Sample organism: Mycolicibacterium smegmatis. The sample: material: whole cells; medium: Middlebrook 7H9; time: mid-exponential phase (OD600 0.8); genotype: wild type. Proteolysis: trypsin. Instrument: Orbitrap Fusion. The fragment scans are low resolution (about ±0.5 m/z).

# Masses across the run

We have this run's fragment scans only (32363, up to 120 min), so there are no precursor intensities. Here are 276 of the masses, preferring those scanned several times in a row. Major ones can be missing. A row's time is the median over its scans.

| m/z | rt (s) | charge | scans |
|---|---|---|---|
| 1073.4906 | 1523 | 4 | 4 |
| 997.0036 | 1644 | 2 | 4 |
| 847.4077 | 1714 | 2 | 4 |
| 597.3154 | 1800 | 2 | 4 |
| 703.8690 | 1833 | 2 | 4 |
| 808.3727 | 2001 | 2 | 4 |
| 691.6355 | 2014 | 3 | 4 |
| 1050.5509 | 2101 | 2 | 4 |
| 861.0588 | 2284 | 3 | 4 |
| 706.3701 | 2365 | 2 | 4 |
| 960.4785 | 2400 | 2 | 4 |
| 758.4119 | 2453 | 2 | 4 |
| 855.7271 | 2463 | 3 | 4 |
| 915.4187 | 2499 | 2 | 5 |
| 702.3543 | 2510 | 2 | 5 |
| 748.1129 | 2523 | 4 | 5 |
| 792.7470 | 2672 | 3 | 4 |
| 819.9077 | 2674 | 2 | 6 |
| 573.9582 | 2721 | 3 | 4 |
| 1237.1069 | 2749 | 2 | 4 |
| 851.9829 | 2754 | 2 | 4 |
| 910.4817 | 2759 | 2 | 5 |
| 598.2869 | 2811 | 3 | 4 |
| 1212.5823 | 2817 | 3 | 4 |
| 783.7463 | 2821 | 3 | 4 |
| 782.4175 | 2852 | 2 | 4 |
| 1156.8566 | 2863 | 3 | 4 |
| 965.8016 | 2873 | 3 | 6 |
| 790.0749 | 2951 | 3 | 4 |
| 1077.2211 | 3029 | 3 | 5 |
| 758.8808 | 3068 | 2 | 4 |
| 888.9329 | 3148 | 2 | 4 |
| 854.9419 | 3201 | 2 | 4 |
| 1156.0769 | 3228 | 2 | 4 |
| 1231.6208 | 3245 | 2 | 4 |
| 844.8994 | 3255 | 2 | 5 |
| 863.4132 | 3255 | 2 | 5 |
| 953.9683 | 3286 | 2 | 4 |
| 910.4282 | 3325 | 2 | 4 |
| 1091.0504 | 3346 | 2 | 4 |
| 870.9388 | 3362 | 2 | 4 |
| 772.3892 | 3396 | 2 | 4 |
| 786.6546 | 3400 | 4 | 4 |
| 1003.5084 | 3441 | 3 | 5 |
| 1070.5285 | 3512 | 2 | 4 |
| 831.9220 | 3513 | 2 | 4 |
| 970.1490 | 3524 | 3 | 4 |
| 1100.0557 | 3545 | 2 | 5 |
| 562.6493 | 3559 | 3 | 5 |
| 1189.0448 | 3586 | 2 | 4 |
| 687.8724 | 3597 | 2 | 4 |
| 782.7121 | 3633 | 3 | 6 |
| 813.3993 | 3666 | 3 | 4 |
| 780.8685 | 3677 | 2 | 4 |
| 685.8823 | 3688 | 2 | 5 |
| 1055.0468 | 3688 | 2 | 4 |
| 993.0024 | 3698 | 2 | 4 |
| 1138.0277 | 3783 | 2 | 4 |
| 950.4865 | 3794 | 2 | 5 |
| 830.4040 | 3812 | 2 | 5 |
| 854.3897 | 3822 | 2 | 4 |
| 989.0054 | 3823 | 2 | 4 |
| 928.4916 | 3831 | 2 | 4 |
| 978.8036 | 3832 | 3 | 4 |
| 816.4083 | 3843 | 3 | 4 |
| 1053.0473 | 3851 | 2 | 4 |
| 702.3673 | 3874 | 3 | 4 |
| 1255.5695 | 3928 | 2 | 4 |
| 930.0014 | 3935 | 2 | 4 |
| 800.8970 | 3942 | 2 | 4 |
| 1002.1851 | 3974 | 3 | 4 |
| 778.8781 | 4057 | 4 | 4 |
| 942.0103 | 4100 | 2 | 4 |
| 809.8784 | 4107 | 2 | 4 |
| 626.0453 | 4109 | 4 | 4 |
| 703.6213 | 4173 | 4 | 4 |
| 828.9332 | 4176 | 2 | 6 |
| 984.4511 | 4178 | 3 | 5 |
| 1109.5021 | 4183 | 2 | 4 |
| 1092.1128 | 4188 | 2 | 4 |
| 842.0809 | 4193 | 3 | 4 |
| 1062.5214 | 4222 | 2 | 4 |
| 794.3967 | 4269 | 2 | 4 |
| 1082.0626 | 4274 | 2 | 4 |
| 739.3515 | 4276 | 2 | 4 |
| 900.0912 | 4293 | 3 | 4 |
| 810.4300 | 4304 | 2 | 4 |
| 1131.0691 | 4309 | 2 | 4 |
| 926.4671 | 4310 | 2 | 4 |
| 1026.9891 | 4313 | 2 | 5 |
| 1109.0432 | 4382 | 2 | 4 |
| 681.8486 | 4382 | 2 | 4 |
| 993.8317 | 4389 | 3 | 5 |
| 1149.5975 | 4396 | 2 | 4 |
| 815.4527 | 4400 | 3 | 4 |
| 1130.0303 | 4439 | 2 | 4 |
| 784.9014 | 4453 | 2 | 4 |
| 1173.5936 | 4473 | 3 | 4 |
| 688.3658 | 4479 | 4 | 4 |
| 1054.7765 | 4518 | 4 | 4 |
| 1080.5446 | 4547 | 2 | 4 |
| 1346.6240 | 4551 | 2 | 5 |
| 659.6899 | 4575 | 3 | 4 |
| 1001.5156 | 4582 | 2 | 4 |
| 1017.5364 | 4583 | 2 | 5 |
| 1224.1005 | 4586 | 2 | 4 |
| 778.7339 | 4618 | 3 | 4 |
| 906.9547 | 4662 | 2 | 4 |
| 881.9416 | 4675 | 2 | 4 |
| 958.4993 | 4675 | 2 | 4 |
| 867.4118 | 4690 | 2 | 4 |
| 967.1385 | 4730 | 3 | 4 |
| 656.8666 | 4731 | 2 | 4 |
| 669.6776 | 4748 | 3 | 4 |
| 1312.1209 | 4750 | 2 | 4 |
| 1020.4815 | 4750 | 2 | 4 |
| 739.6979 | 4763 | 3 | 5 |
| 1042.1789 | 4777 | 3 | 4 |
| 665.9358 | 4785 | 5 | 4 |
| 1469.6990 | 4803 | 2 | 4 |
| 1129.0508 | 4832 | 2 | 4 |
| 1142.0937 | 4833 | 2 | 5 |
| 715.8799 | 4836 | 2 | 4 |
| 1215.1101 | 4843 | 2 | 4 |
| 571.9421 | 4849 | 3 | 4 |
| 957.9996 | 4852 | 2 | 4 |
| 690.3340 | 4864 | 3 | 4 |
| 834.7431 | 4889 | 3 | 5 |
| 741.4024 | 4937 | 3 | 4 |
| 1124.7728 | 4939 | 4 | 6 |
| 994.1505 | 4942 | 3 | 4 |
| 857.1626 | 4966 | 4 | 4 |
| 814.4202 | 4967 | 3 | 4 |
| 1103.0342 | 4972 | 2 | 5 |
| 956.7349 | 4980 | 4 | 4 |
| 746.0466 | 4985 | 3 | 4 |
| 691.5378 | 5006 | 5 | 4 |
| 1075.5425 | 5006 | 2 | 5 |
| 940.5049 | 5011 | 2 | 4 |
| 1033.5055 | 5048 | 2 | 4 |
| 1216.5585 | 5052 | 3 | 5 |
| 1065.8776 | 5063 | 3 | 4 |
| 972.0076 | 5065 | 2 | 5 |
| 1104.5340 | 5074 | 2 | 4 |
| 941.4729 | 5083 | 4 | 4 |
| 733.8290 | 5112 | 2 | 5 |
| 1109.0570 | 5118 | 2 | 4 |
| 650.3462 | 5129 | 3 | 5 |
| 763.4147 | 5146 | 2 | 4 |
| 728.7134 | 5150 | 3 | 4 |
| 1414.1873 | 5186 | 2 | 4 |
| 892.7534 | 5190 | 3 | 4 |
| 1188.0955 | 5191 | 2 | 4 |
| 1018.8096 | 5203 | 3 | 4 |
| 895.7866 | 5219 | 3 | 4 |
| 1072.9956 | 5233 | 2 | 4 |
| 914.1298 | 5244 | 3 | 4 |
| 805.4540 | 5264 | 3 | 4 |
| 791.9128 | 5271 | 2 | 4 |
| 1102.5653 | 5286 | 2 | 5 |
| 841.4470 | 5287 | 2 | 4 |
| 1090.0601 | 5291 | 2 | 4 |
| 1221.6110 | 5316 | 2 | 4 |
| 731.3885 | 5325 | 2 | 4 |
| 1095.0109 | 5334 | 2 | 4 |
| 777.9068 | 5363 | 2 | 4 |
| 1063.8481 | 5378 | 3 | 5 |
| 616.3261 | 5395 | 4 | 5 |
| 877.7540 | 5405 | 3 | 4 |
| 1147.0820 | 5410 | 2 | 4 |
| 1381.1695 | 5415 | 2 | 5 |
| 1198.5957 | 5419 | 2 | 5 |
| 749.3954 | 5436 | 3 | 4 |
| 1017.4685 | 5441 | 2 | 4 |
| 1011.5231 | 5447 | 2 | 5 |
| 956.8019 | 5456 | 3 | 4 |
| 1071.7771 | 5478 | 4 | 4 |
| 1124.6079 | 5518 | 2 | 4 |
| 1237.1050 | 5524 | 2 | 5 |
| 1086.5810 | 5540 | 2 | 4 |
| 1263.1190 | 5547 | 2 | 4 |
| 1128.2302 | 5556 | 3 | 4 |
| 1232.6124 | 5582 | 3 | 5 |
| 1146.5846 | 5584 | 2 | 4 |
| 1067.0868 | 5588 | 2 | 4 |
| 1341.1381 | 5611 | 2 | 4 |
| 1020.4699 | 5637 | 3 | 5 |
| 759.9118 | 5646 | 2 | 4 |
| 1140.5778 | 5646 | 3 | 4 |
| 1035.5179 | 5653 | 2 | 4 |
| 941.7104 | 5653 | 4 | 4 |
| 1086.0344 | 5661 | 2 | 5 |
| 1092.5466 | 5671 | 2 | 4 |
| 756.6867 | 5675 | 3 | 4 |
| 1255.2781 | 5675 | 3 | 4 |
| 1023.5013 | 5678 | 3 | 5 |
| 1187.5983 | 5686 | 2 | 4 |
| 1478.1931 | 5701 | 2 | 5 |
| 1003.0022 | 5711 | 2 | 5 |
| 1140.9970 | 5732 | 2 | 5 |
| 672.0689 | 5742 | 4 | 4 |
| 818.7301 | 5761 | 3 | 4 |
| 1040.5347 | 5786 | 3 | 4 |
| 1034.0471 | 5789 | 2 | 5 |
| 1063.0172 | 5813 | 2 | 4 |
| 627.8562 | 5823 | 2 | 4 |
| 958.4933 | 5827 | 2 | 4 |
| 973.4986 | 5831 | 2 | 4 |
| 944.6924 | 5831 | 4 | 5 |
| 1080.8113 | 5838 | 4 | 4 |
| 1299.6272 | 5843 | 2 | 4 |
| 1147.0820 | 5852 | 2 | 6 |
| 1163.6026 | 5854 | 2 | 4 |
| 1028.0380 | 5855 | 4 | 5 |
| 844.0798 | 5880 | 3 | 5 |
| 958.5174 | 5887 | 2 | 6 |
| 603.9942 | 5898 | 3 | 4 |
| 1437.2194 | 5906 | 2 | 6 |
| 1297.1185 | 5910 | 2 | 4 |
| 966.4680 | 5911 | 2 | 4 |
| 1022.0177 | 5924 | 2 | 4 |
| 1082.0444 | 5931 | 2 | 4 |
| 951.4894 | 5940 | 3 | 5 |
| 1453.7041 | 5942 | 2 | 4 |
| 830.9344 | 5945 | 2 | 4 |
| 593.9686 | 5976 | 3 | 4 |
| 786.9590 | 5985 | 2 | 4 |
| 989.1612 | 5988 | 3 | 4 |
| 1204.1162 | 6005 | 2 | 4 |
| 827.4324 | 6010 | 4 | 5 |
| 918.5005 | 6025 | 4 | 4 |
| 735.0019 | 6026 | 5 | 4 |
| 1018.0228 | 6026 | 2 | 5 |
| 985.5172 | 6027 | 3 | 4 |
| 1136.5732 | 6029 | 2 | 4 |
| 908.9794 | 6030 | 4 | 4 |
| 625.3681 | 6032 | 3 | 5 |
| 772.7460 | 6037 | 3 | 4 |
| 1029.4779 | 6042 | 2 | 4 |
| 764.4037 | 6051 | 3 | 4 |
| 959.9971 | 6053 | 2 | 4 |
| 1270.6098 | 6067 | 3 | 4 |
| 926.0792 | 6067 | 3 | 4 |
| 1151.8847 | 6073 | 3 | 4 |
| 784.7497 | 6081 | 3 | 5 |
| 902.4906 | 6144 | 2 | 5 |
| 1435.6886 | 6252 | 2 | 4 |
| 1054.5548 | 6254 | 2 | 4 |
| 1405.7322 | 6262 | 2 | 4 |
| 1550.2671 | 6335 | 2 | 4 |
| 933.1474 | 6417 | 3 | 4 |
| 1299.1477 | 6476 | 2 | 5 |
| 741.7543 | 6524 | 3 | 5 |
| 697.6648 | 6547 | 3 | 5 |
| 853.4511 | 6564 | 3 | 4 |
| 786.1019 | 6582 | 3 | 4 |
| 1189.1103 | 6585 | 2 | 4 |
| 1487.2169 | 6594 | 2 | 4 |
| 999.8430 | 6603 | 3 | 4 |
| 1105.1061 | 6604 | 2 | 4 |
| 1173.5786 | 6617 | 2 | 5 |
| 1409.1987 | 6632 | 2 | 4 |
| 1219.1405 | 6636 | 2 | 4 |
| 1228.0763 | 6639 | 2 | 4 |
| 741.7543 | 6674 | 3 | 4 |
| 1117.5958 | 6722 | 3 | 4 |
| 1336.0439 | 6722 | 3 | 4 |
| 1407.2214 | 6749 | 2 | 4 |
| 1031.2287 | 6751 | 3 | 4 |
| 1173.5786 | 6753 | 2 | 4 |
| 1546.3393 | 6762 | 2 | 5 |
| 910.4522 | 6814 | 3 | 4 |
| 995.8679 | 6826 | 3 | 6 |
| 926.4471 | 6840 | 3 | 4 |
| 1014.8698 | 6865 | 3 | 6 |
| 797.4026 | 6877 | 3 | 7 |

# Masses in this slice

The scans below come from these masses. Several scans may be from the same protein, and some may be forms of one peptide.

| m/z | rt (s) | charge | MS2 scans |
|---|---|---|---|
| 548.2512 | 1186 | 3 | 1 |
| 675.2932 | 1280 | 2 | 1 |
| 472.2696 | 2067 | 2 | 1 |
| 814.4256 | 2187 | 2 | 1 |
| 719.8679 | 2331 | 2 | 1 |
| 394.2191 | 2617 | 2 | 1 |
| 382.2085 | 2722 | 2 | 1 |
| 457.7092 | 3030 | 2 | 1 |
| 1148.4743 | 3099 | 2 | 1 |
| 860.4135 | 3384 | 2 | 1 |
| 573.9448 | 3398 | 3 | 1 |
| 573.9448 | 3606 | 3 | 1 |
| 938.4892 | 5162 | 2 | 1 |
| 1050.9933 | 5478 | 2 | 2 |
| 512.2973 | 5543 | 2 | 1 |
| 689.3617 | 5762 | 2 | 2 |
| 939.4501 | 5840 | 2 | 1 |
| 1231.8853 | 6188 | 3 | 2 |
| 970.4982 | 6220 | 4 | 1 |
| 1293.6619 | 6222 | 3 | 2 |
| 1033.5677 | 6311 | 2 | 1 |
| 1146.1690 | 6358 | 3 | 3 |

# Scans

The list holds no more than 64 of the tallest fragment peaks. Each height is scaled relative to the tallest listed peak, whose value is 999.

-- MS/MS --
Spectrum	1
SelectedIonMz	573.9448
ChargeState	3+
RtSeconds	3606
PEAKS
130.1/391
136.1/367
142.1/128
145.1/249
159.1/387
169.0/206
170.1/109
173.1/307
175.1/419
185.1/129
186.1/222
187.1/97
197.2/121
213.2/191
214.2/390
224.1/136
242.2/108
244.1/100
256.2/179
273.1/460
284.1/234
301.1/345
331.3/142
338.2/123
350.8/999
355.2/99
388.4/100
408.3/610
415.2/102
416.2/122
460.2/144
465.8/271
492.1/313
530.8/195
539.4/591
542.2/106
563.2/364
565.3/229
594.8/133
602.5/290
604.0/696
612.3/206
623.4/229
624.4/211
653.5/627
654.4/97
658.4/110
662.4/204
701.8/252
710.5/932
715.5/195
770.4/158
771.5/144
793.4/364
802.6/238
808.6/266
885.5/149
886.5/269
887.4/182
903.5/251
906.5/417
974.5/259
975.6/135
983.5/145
Proposed sequence: NWNVEFDDAGAIGRR [0.99]
Interpreted peaks:
  159.1 imm(W)
  175.1 y1
  273.1 a2
  284.1 b2-17
  301.1 b2
  331.3 y2
  350.8 y7^2
  388.4 y3
  408.3 y8^2
  415.2 b3
  465.8 y9^2
  539.4 y10^2
  604.0 y11^2
  612.3 y6-17
  653.5 y12^2
  710.5 y13^2

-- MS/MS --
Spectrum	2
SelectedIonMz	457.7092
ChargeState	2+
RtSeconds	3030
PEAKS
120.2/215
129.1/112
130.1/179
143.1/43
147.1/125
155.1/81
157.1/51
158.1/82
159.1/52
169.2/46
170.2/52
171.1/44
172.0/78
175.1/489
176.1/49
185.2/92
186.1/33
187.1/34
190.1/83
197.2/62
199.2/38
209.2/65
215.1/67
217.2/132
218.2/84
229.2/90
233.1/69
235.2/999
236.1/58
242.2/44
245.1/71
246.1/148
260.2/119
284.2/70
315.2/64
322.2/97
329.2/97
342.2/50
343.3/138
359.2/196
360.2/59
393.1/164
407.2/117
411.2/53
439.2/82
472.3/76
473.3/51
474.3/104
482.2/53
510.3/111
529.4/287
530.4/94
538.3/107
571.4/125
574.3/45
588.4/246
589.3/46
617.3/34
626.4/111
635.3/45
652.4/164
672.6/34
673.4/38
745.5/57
Proposed sequence: DFNMM[+15.9949]LK [0.95]
Interpreted peaks:
  120.2 imm(F)
  129.1 y1-18
  130.1 y1-17
  147.1 y1
  235.2 a2
  242.2 y2-18
  245.1 b2-18
  260.2 y2
  359.2 b3-18
  407.2 y3
  538.3 y4
  635.3 y5-17
  652.4 y5

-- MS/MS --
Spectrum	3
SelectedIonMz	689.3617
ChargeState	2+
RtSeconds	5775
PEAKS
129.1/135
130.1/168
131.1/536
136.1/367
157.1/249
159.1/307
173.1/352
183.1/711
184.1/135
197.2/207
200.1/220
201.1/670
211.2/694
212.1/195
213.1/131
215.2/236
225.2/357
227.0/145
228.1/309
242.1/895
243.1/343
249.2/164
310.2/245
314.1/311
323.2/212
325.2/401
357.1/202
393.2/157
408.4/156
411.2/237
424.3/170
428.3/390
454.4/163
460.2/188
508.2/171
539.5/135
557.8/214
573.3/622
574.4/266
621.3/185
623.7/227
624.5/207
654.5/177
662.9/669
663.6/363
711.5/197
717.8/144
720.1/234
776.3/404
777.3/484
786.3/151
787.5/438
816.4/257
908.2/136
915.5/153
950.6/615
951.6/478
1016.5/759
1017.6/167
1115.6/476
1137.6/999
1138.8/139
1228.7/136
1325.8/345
Proposed sequence: LQWYVDLGIDR [0.99]
Interpreted peaks:
  136.1 imm(Y)
  157.1 y1-18
  159.1 imm(W)
  225.2 b2-17
  242.1 b2
  411.2 b3-17
  428.3 b3
  460.2 y4
  573.3 y5
  574.4 y5+i
  787.5 y7
  950.6 y8
  951.6 y8+i

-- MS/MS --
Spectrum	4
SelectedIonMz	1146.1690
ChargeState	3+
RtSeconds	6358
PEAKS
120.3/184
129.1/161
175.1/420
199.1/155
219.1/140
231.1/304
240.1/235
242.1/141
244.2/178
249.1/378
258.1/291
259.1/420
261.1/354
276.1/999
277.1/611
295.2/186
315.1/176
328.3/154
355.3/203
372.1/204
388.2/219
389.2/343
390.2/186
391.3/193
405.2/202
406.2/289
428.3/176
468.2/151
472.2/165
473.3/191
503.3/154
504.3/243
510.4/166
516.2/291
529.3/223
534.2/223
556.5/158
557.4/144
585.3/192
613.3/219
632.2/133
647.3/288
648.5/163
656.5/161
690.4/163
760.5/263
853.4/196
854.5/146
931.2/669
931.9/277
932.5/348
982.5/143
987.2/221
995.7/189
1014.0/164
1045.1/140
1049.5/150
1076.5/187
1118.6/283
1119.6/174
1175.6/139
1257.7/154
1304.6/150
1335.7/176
Proposed sequence: EFEQMEMEFFVEPSTAAEWHQYWIDTR [0.99]
Interpreted peaks:
  175.1 y1
  249.1 a2
  258.1 y2-18
  276.1 y2
  388.2 b3-18
  391.3 y3
  406.2 b3
  504.3 y4
  516.2 b4-18
  534.2 b4
  647.3 b5-18
  690.4 y5
  853.4 y6
  931.2 y15^2 or b15^2
  995.7 y16^2
  1045.1 y17^2
  1118.6 y8 or y18^2
  1304.6 y9

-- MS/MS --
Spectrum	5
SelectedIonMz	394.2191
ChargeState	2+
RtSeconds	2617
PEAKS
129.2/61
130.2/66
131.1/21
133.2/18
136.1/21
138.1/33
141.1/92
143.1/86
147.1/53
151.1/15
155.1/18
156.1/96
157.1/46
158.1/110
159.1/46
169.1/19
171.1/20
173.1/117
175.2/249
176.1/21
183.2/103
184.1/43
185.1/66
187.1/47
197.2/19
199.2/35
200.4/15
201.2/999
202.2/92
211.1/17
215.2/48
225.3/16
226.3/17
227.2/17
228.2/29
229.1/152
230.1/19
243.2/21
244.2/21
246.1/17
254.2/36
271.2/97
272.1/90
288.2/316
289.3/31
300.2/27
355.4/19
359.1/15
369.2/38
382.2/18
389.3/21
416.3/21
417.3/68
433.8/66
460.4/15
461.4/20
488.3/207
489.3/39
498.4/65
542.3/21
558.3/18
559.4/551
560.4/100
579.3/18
Proposed sequence: DLAAELR [0.98]
Interpreted peaks:
  158.1 y1-17
  175.2 y1
  201.2 a2
  229.1 b2
  271.2 y2-17 or y5-18^2
  288.2 y2
  300.2 b3
  417.3 y3
  488.3 y4
  489.3 y4+i
  542.3 y5-17
  559.4 y5
  560.4 y5+i

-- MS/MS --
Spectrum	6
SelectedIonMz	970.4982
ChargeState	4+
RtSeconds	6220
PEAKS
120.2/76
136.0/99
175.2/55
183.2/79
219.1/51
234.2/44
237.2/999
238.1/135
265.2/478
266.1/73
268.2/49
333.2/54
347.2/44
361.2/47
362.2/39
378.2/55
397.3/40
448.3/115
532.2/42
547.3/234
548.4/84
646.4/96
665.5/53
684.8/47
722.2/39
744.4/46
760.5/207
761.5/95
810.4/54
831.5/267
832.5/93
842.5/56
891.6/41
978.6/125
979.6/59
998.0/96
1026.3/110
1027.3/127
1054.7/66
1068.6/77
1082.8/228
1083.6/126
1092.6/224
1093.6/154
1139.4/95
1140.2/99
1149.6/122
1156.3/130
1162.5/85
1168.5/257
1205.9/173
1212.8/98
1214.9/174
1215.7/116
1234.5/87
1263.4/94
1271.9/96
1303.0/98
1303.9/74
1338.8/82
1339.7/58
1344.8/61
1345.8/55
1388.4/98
Proposed sequence: TYLGPIESEDGLHYLRPETAQGIFVNFANVVTTAR [0.99]
Interpreted peaks:
  120.2 imm(F)
  136.0 imm(Y)
  175.2 y1
  237.2 a2
  265.2 b2
  347.2 y3
  378.2 b3
  448.3 y4
  532.2 b5
  547.3 y5
  548.4 y5+i
  646.4 y6
  760.5 y7
  761.5 y7+i
  831.5 y8
  832.5 y8+i
  978.6 y9
  979.6 y9+i
  1092.6 y10
  1093.6 y10+i
  1162.5 b11
  1214.9 b22^2
  1234.5 y22^2
  1303.0 y23^2
  1338.8 y12
  1339.7 y12+i
  1344.8 b24^2

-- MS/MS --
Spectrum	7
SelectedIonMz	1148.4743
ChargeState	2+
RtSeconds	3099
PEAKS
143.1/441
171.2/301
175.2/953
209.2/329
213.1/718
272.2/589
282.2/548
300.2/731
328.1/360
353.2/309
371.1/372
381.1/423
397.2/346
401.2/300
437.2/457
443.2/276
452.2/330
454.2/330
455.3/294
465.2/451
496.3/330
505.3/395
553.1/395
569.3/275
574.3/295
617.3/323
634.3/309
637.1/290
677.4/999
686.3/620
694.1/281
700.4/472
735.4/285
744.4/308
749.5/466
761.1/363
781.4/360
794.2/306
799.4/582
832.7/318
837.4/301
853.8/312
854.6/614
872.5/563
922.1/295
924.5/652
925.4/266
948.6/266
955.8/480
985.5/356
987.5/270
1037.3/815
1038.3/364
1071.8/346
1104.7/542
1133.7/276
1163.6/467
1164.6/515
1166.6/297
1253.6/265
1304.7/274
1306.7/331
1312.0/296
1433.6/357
Proposed sequence: GIDDPDSVPM[+15.9949]SEISC[+57.0215]PDC[+57.0215]GTK [0.99]
Interpreted peaks:
  143.1 a2
  171.2 b2
  401.2 b4
  465.2 y4
  677.4 y6
  700.4 b7
  749.5 y13^2
  781.4 b8-18
  799.4 b8
  837.4 y7
  924.5 y8
  925.4 y8+i
  948.6 y17^2
  1166.6 y10
  1253.6 y11

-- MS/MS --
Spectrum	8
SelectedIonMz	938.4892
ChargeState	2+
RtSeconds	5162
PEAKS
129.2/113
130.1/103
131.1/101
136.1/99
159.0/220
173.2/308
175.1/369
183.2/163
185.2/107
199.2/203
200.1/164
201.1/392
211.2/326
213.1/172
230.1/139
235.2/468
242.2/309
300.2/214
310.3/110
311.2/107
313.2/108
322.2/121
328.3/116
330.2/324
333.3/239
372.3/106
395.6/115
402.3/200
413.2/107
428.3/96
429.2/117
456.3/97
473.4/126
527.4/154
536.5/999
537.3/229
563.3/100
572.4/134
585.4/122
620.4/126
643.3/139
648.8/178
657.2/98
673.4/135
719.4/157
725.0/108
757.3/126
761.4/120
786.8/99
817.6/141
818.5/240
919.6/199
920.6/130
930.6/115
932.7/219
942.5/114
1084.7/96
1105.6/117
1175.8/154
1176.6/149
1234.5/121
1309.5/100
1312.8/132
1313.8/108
Proposed sequence: LQWYVDLGIDRDNLR [0.98]
Interpreted peaks:
  136.1 imm(Y)
  159.0 imm(W)
  175.1 y1
  242.2 b2
  402.3 y3
  428.3 b3
  536.5 y9^2
  563.3 a4
  643.3 y11^2
  673.4 y5 or b5-17
  725.0 y12^2

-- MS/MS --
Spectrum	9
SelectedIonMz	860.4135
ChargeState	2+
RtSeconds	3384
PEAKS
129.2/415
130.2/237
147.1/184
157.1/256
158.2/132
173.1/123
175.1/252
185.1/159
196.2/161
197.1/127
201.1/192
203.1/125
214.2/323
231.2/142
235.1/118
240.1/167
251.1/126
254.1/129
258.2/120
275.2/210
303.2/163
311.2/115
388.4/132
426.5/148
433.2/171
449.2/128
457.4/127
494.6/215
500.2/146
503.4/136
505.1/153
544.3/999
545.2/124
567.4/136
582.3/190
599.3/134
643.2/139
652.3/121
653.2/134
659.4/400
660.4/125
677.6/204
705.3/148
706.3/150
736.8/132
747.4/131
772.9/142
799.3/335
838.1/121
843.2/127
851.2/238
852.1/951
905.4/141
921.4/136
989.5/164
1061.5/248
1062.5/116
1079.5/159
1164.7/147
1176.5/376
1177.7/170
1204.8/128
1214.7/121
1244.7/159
Proposed sequence: RNWNVEFDDAGAIGR [0.90]
Interpreted peaks:
  129.2 a1
  157.1 y1-18
  175.1 y1
  214.2 y2-18
  254.1 b2-17
  544.3 y6
  545.2 y6+i
  652.3 b5-18
  653.2 b5-17
  659.4 y7
  660.4 y7+i
  799.3 b6
  921.4 y9
  1061.5 b8
  1062.5 b8+i
  1176.5 b9
  1177.7 b9+i

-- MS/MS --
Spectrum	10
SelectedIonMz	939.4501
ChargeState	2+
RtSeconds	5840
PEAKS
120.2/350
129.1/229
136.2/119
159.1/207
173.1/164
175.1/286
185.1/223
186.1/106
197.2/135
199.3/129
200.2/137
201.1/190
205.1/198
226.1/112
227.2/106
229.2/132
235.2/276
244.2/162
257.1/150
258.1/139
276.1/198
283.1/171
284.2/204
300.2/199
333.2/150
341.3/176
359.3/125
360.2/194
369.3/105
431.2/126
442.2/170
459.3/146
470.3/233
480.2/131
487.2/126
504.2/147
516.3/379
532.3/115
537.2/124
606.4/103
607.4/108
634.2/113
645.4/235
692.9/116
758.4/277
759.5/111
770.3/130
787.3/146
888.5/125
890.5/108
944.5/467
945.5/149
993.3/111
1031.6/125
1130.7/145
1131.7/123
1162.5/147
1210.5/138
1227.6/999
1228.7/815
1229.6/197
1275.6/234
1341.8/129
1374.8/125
Proposed sequence: FGFQGNPWGELEGVANR [0.99]
Interpreted peaks:
  159.1 imm(W)
  175.1 y1
  205.1 b2
  360.2 y3
  459.3 y4
  480.2 b4
  516.3 y5
  537.2 b5
  634.2 b6-17
  645.4 y6
  758.4 y7
  759.5 y7+i
  944.5 y9
  945.5 y9+i
  1130.7 y10
  1131.7 y10+i
  1227.6 y11
  1228.7 y11+i
  1341.8 y12

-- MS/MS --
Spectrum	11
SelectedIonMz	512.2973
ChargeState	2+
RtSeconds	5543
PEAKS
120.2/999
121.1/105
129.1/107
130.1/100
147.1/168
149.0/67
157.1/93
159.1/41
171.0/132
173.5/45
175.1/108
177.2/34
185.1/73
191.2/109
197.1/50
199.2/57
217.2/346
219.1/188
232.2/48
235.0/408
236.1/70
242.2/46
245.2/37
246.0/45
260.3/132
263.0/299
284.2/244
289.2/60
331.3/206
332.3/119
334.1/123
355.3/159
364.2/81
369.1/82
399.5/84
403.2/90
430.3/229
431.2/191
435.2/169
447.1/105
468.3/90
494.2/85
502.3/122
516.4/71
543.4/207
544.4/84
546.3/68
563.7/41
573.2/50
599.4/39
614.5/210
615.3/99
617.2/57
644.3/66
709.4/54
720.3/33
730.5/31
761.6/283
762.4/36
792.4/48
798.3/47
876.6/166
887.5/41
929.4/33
Proposed sequence: FDFALVALK [0.99]
Interpreted peaks:
  129.1 y1-18
  147.1 y1
  235.0 a2
  242.2 y2-18
  245.2 b2-18
  260.3 y2
  263.0 b2
  331.3 y3
  430.3 y4
  543.4 y5
  544.4 y5+i
  614.5 y6
  615.3 y6+i
  761.6 y7
  762.4 y7+i
  876.6 y8

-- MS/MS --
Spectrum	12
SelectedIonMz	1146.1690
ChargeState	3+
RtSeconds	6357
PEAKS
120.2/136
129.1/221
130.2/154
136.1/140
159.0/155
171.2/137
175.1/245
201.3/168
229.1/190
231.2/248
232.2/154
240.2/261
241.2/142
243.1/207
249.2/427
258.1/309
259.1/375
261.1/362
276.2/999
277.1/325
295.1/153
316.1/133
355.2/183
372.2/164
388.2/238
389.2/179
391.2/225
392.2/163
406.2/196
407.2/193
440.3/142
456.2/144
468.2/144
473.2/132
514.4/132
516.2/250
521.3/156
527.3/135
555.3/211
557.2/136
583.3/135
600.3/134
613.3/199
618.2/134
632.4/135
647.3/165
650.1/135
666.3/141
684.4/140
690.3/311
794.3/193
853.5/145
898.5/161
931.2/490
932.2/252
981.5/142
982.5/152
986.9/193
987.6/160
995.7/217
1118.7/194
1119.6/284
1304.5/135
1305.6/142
The same precursor as scan 4 and at about the same time. Shared peaks include scan 4's b3, y1, y2, y3, y5, y6 and y16^2.
Proposed sequence: EFEQMEMEFFVEPSTAAEWHQYWIDTR [0.99]
Interpreted peaks:
  120.2 imm(F)
  136.1 imm(Y)
  159.0 imm(W)
  175.1 y1
  249.2 a2
  259.1 b2-18 or y2-17
  276.2 y2
  388.2 b3-18
  391.2 y3
  406.2 b3
  516.2 b4-18
  647.3 b5-18
  690.3 y5
  794.3 b6
  853.5 y6
  931.2 y15^2 or b15^2
  981.5 y7
  995.7 y16^2
  1118.7 y18^2

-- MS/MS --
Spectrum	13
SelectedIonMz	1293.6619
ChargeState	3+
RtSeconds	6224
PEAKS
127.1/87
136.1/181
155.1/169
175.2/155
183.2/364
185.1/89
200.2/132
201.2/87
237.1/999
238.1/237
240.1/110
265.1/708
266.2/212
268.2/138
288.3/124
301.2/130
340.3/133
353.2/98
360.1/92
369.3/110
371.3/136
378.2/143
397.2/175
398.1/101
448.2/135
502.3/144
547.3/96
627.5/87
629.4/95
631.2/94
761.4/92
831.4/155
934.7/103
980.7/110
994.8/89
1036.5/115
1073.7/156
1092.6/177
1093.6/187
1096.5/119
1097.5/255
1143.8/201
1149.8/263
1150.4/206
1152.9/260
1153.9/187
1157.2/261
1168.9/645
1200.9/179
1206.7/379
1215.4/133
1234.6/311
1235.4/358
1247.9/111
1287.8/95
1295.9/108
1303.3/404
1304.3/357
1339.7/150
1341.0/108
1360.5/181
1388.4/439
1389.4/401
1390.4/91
The same neutral mass as scan 6, at another charge and at about the same time. The peaks in common include that scan's b2, b3, y1, y4, y5, y8, y10 and y22^2.
Proposed sequence: TYLGPIESEDGLHYLRPETAQGIFVNFANVVTTAR [0.90]
Interpreted peaks:
  136.1 imm(Y)
  175.2 y1
  237.1 a2
  265.1 b2
  360.1 b3-18
  378.2 b3
  448.2 y4
  547.3 y5
  831.4 y8
  1092.6 y10
  1096.5 y20^2
  1152.9 y21^2
  1234.6 y22^2
  1287.8 prec-18^3

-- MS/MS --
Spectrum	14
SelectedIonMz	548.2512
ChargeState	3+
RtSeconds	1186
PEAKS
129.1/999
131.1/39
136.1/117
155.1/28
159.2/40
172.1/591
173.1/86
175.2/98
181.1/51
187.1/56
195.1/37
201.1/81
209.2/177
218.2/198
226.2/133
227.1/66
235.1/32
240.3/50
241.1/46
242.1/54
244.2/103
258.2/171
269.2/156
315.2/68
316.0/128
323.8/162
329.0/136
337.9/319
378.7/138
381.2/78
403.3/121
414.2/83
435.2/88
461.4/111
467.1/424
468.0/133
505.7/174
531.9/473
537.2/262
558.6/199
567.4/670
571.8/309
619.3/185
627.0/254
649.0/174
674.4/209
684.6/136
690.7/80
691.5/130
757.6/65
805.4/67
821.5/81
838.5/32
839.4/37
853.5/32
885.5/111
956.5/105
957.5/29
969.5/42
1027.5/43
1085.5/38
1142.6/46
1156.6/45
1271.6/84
Proposed sequence: HRQDHMQEAYAEK [0.99]
Interpreted peaks:
  129.1 y1-18
  136.1 imm(Y)
  258.2 y2-18
  269.2 b4^2 or b6^3
  337.9 b5^2
  378.7 b9^3
  403.3 b6^2
  467.1 b7^2
  531.9 b8^2
  537.2 b4
  567.4 b9^2
  649.0 b10^2
  674.4 b5
  684.6 b11^2
  805.4 b6
  838.5 y7
  969.5 y8

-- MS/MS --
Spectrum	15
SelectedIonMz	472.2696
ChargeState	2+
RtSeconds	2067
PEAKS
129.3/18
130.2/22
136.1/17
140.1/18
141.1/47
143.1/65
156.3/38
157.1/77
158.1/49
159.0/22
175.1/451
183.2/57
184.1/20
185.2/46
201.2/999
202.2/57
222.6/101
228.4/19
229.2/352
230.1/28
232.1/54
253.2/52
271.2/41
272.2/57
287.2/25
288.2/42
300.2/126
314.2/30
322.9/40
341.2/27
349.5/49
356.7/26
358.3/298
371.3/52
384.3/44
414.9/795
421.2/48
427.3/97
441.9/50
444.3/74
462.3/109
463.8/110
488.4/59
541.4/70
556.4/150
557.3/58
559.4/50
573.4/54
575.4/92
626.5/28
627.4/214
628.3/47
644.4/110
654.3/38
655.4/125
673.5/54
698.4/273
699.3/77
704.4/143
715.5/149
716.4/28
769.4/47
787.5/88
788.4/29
Against scan 5, the neutral mass is about 156.10 Da heavier. Recurring here: scan 5's b2, b3 and y1. Moved by the same mass: that scan's y2 to 444.3 (y3 here), y3 to 573.4 (y4 here), y4 to 644.4 (y5 here), y5 to 715.5 (y6 here).
Proposed sequence: DLAAELRR [0.90]
Interpreted peaks:
  157.1 y1-18
  175.1 y1
  201.2 a2
  229.2 b2
  272.2 a3
  287.2 y4^2
  300.2 b3
  358.3 y6^2
  371.3 b4
  414.9 y7^2
  427.3 y3-17
  444.3 y3
  556.4 y4-17
  557.3 y4-17+i
  573.4 y4
  627.4 y5-17
  628.3 y5-17+i
  644.4 y5
  698.4 y6-17
  699.3 y6-17+i
  715.5 y6
  716.4 y6+i
  769.4 b7

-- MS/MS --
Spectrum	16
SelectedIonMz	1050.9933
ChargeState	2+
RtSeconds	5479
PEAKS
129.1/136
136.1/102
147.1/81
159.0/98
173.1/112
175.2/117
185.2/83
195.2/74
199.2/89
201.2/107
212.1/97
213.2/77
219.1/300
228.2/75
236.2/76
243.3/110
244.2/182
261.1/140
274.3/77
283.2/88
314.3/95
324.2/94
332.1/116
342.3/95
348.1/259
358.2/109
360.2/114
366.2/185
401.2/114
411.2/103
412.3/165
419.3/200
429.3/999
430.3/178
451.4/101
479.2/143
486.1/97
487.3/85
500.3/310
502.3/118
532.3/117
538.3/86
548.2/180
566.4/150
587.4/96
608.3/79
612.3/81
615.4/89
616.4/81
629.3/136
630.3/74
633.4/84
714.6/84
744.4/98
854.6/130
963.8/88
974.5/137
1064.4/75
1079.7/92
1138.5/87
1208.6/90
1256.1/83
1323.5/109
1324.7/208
Proposed sequence: SLM[+15.9949]AFLVDAYTEDEAPNAK [0.98]
Interpreted peaks:
  129.1 y1-18
  136.1 imm(Y)
  147.1 y1
  173.1 a2
  201.2 b2
  314.3 y3-18
  332.1 y3
  348.1 b3
  401.2 b4-18
  411.2 y4-18
  419.3 b4
  429.3 y4
  430.3 y4+i
  500.3 y5
  538.3 a5
  566.4 b5
  612.3 y6-17
  629.3 y6
  630.3 y6+i
  744.4 y7
  974.5 y9
  1208.6 y11
  1323.5 y12

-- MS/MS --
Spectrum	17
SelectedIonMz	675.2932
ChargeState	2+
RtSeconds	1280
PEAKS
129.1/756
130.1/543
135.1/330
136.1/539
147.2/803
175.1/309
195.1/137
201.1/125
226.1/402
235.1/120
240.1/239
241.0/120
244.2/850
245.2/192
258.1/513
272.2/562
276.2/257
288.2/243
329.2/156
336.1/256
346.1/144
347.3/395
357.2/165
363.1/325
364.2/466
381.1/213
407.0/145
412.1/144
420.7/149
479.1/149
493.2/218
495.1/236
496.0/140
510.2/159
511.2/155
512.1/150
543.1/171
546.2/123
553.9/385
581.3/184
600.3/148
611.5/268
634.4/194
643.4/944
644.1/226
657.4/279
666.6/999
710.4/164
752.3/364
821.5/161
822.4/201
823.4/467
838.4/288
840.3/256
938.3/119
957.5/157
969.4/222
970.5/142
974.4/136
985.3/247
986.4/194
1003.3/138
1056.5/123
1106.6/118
Compared with scan 14, this peptide measures about 293.16 Da lighter. The peaks in common include that scan's y7 and y8. Shifted by that mass: scan 14's b4 to 244.2 (b2 here), b5 to 381.1 (b3 here).
Proposed sequence: QDHMQEAYAEK [0.99]
Interpreted peaks:
  129.1 y1-18
  136.1 imm(Y)
  147.2 y1
  226.1 b2-18
  244.2 b2
  258.1 y2-18
  276.2 y2
  347.3 y3
  364.2 b3-17
  381.1 b3
  493.2 y4-17
  495.1 b4-17
  510.2 y4
  553.9 y9^2
  581.3 y5
  611.5 y10^2
  666.6 prec-18^2
  710.4 y6
  821.5 y7-17
  822.4 b7-18
  823.4 b7-17
  838.4 y7
  840.3 b7
  969.4 y8
  970.5 y8+i
  985.3 b8-18
  986.4 b8-18+i
  1003.3 b8
  1056.5 b9-18
  1106.6 y9

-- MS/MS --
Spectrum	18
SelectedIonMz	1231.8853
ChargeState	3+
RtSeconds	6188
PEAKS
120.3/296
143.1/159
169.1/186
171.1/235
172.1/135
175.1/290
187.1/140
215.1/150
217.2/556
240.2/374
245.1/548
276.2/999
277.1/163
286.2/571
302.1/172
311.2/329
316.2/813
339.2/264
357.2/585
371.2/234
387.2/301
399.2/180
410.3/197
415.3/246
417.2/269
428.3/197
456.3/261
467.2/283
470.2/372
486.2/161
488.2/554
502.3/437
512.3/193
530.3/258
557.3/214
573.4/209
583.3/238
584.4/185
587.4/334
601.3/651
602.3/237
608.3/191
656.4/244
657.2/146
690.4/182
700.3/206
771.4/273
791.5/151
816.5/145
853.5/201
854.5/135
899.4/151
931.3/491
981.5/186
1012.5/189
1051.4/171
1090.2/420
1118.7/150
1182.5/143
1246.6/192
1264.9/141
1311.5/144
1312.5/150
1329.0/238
Relative to scan 4, the neutral mass is about 257.15 Da heavier. Recurring here: that scan's y1, y2, y5 and y6. Shifted by that mass: scan 4's b4 to 791.5 (b6 here).
Proposed sequence: TREFEQMEMEFFVEPSTAAEWHQYWIDTR [0.90]
Interpreted peaks:
  120.3 imm(F)
  175.1 y1
  240.2 b2-18
  276.2 y2
  387.2 b3
  486.2 y4-18
  656.4 b10^2
  690.4 y5
  791.5 b6
  853.5 y6
  854.5 y6+i
  931.3 y15^2
  981.5 y7
  1051.4 b8
  1118.7 y8 or y18^2
  1182.5 b9
  1311.5 b10
  1312.5 b10+i

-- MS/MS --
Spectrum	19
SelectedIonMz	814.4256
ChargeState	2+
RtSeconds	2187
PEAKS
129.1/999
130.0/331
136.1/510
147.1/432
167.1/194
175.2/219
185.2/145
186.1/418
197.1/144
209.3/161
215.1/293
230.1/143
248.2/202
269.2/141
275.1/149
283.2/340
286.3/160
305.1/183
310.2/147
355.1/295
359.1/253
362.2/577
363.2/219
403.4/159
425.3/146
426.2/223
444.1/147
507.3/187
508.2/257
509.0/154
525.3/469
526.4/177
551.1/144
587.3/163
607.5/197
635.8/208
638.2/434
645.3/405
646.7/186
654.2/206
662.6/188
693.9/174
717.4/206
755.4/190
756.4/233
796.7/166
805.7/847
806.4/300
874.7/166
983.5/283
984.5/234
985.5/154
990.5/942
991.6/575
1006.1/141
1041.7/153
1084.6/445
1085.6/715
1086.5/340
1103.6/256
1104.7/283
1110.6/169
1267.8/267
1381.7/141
Proposed sequence: RGLVYQSGEIYGGTK [0.99]
Interpreted peaks:
  129.1 a1
  136.1 imm(Y)
  147.1 y1
  186.1 a2
  197.1 b2-17
  230.1 y2-18
  248.2 y2
  305.1 y3
  310.2 b3-17
  362.2 y4
  426.2 b4
  507.3 y5-18
  508.2 y5-17
  525.3 y5
  526.4 y5+i
  638.2 y6
  662.6 b12^2
  717.4 b6
  805.7 prec-18^2
  990.5 b9
  991.6 b9+i
  1085.6 b10-18
  1086.5 b10-18+i
  1103.6 b10

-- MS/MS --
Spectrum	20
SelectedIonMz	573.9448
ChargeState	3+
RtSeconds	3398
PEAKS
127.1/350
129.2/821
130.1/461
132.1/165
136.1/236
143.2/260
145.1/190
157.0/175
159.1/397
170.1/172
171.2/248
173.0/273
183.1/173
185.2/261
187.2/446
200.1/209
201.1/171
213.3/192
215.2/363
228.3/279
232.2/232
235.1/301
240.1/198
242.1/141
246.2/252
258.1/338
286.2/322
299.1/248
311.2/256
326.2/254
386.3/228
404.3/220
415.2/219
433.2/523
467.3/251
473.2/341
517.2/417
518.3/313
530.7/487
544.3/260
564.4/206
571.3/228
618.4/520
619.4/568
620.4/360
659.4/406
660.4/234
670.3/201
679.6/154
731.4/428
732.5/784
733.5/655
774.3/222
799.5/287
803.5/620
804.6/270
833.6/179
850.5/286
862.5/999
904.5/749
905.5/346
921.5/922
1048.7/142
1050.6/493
The same neutral mass as scan 9, in a different charge state and at about the same time. Recurring here: scan 9's b6, y6, y7 and y9.
Proposed sequence: RNWNVEFDDAGAIGR [0.99]
Interpreted peaks:
  129.2 a1
  136.1 b2^2
  159.1 imm(W)
  232.2 y2
  286.2 b4^2
  473.2 y5
  544.3 y6
  571.3 b4
  659.4 y7
  670.3 b5
  679.6 b12-18^2
  774.3 y8
  799.5 b6
  921.5 y9
  1050.6 y10

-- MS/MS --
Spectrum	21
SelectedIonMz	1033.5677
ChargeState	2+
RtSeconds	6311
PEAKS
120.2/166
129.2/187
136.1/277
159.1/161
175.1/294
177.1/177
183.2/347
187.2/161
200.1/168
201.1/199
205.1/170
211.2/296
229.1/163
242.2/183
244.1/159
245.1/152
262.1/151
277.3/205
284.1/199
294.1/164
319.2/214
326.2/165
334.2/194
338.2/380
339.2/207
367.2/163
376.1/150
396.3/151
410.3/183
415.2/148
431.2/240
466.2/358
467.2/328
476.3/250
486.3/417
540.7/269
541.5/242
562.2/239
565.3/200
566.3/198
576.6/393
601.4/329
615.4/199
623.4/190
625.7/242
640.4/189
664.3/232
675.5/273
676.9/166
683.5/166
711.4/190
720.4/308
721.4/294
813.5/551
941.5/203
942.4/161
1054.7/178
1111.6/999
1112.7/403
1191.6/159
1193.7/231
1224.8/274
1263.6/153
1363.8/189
Proposed sequence: AAGFEVGPLIGIQPDDLVVR [0.99]
Interpreted peaks:
  120.2 imm(F)
  175.1 y1
  200.1 b3
  319.2 a4
  476.3 b5
  486.3 y4
  601.4 y5
  711.4 b8-18
  813.5 y7
  941.5 y8
  1054.7 y9
  1111.6 y10
  1112.7 y10+i
  1224.8 y11

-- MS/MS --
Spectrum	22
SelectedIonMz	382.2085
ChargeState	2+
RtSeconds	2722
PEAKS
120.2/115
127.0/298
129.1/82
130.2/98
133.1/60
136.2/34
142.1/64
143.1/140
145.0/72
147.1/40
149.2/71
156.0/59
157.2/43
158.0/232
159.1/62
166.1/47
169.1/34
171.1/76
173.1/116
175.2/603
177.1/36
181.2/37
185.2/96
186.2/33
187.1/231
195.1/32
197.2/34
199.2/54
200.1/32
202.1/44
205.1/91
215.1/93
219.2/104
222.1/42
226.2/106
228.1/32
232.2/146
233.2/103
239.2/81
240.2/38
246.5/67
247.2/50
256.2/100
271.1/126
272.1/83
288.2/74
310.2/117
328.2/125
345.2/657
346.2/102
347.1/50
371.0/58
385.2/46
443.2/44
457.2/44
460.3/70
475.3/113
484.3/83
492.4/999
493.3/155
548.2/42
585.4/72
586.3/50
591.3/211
Proposed sequence: GDVFGLR [0.99]
Interpreted peaks:
  120.2 imm(F)
  145.0 a2
  173.1 b2
  175.2 y1
  272.1 b3
  288.2 y2
  328.2 y3-17
  345.2 y3
  475.3 y4-17
  492.4 y4
  493.3 y4+i
  591.3 y5

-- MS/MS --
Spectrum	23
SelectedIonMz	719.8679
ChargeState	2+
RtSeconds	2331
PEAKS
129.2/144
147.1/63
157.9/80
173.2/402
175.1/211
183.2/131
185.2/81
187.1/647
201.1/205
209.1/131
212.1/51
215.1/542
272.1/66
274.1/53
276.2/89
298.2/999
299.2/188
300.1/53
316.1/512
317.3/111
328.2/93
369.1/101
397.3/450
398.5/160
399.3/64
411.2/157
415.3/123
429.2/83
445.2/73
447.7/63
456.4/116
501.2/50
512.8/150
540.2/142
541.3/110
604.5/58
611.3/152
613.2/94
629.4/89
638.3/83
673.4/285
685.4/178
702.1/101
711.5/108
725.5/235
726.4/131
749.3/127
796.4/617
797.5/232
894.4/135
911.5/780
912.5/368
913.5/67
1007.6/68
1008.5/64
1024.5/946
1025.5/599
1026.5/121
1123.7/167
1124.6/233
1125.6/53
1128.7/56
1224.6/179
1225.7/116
Proposed sequence: DVTVLDANAEHVR [0.99]
Interpreted peaks:
  175.1 y1
  187.1 a2
  215.1 b2
  274.1 y2
  298.2 b3-18
  316.1 b3
  397.3 b4-18
  411.2 y3
  415.3 b4
  456.4 y8^2
  512.8 y9^2
  540.2 y4
  611.3 y5
  725.5 y6
  726.4 y6+i
  796.4 y7
  797.5 y7+i
  894.4 y8-17
  911.5 y8
  912.5 y8+i
  1024.5 y9
  1025.5 y9+i
  1123.7 y10
  1224.6 y11
  1225.7 y11+i

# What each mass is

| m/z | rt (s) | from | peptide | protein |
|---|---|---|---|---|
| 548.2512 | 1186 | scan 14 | HRQDHMQEAYAEK | glyS |
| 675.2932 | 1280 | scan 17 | QDHMQEAYAEK | glyS |
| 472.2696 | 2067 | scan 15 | DLAAELRR | glyS |
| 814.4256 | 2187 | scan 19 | RGLVYQSGEIYGGTK | glyS |
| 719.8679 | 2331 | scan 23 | DVTVLDANAEHVR | panE |
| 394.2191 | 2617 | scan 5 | DLAAELR | glyS |
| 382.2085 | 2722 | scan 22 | GDVFGLR | Probable cytochrome c oxidase subunit 3 (A0R049) |
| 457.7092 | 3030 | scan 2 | DFNMM[+15.9949]LK | glyS |
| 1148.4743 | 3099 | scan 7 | GIDDPDSVPM[+15.9949]SEISC[+57.0215]PDC[+57.0215]GTK | glyS |
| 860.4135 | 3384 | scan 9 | RNWNVEFDDAGAIGR | glyS |
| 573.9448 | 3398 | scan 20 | RNWNVEFDDAGAIGR | glyS |
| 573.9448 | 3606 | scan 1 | NWNVEFDDAGAIGRR | glyS |
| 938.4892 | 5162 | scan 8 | LQWYVDLGIDRDNLR | glyS |
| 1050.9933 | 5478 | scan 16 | SLM[+15.9949]AFLVDAYTEDEAPNAK | glyS |
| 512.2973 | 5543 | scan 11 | FDFALVALK | panE |
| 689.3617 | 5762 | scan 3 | LQWYVDLGIDR | glyS |
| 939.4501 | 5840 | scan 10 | FGFQGNPWGELEGVANR | glyS |
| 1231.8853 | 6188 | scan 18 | TREFEQMEMEFFVEPSTAAEWHQYWIDTR | glyS |
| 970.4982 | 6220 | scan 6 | TYLGPIESEDGLHYLRPETAQGIFVNFANVVTTAR | glyS |
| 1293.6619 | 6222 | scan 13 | TYLGPIESEDGLHYLRPETAQGIFVNFANVVTTAR | glyS |
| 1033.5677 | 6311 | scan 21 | AAGFEVGPLIGIQPDDLVVR | panE |
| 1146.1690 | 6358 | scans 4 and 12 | EFEQMEMEFFVEPSTAAEWHQYWIDTR | glyS |

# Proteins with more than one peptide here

- Scans 1, 2, 3, 4, 5, 6, 7, 8, 9, 10, 12, 13, 14, 15, 16, 17, 18, 19 and 20: 16 peptides of Glycine--tRNA ligase (glyS, A0R0R9). These scans cover residues 15-29, 97-109, 111-131, 139-180, 207-250, 273-289, 330-348 and 385-407 of its 461 residues.
- Scans 11, 21 and 23: 3 peptides of 2-dehydropantoate 2-reductase (panE, A0R5Z9). These scans cover residues 28-40, 73-81 and 230-249 of its 340 residues.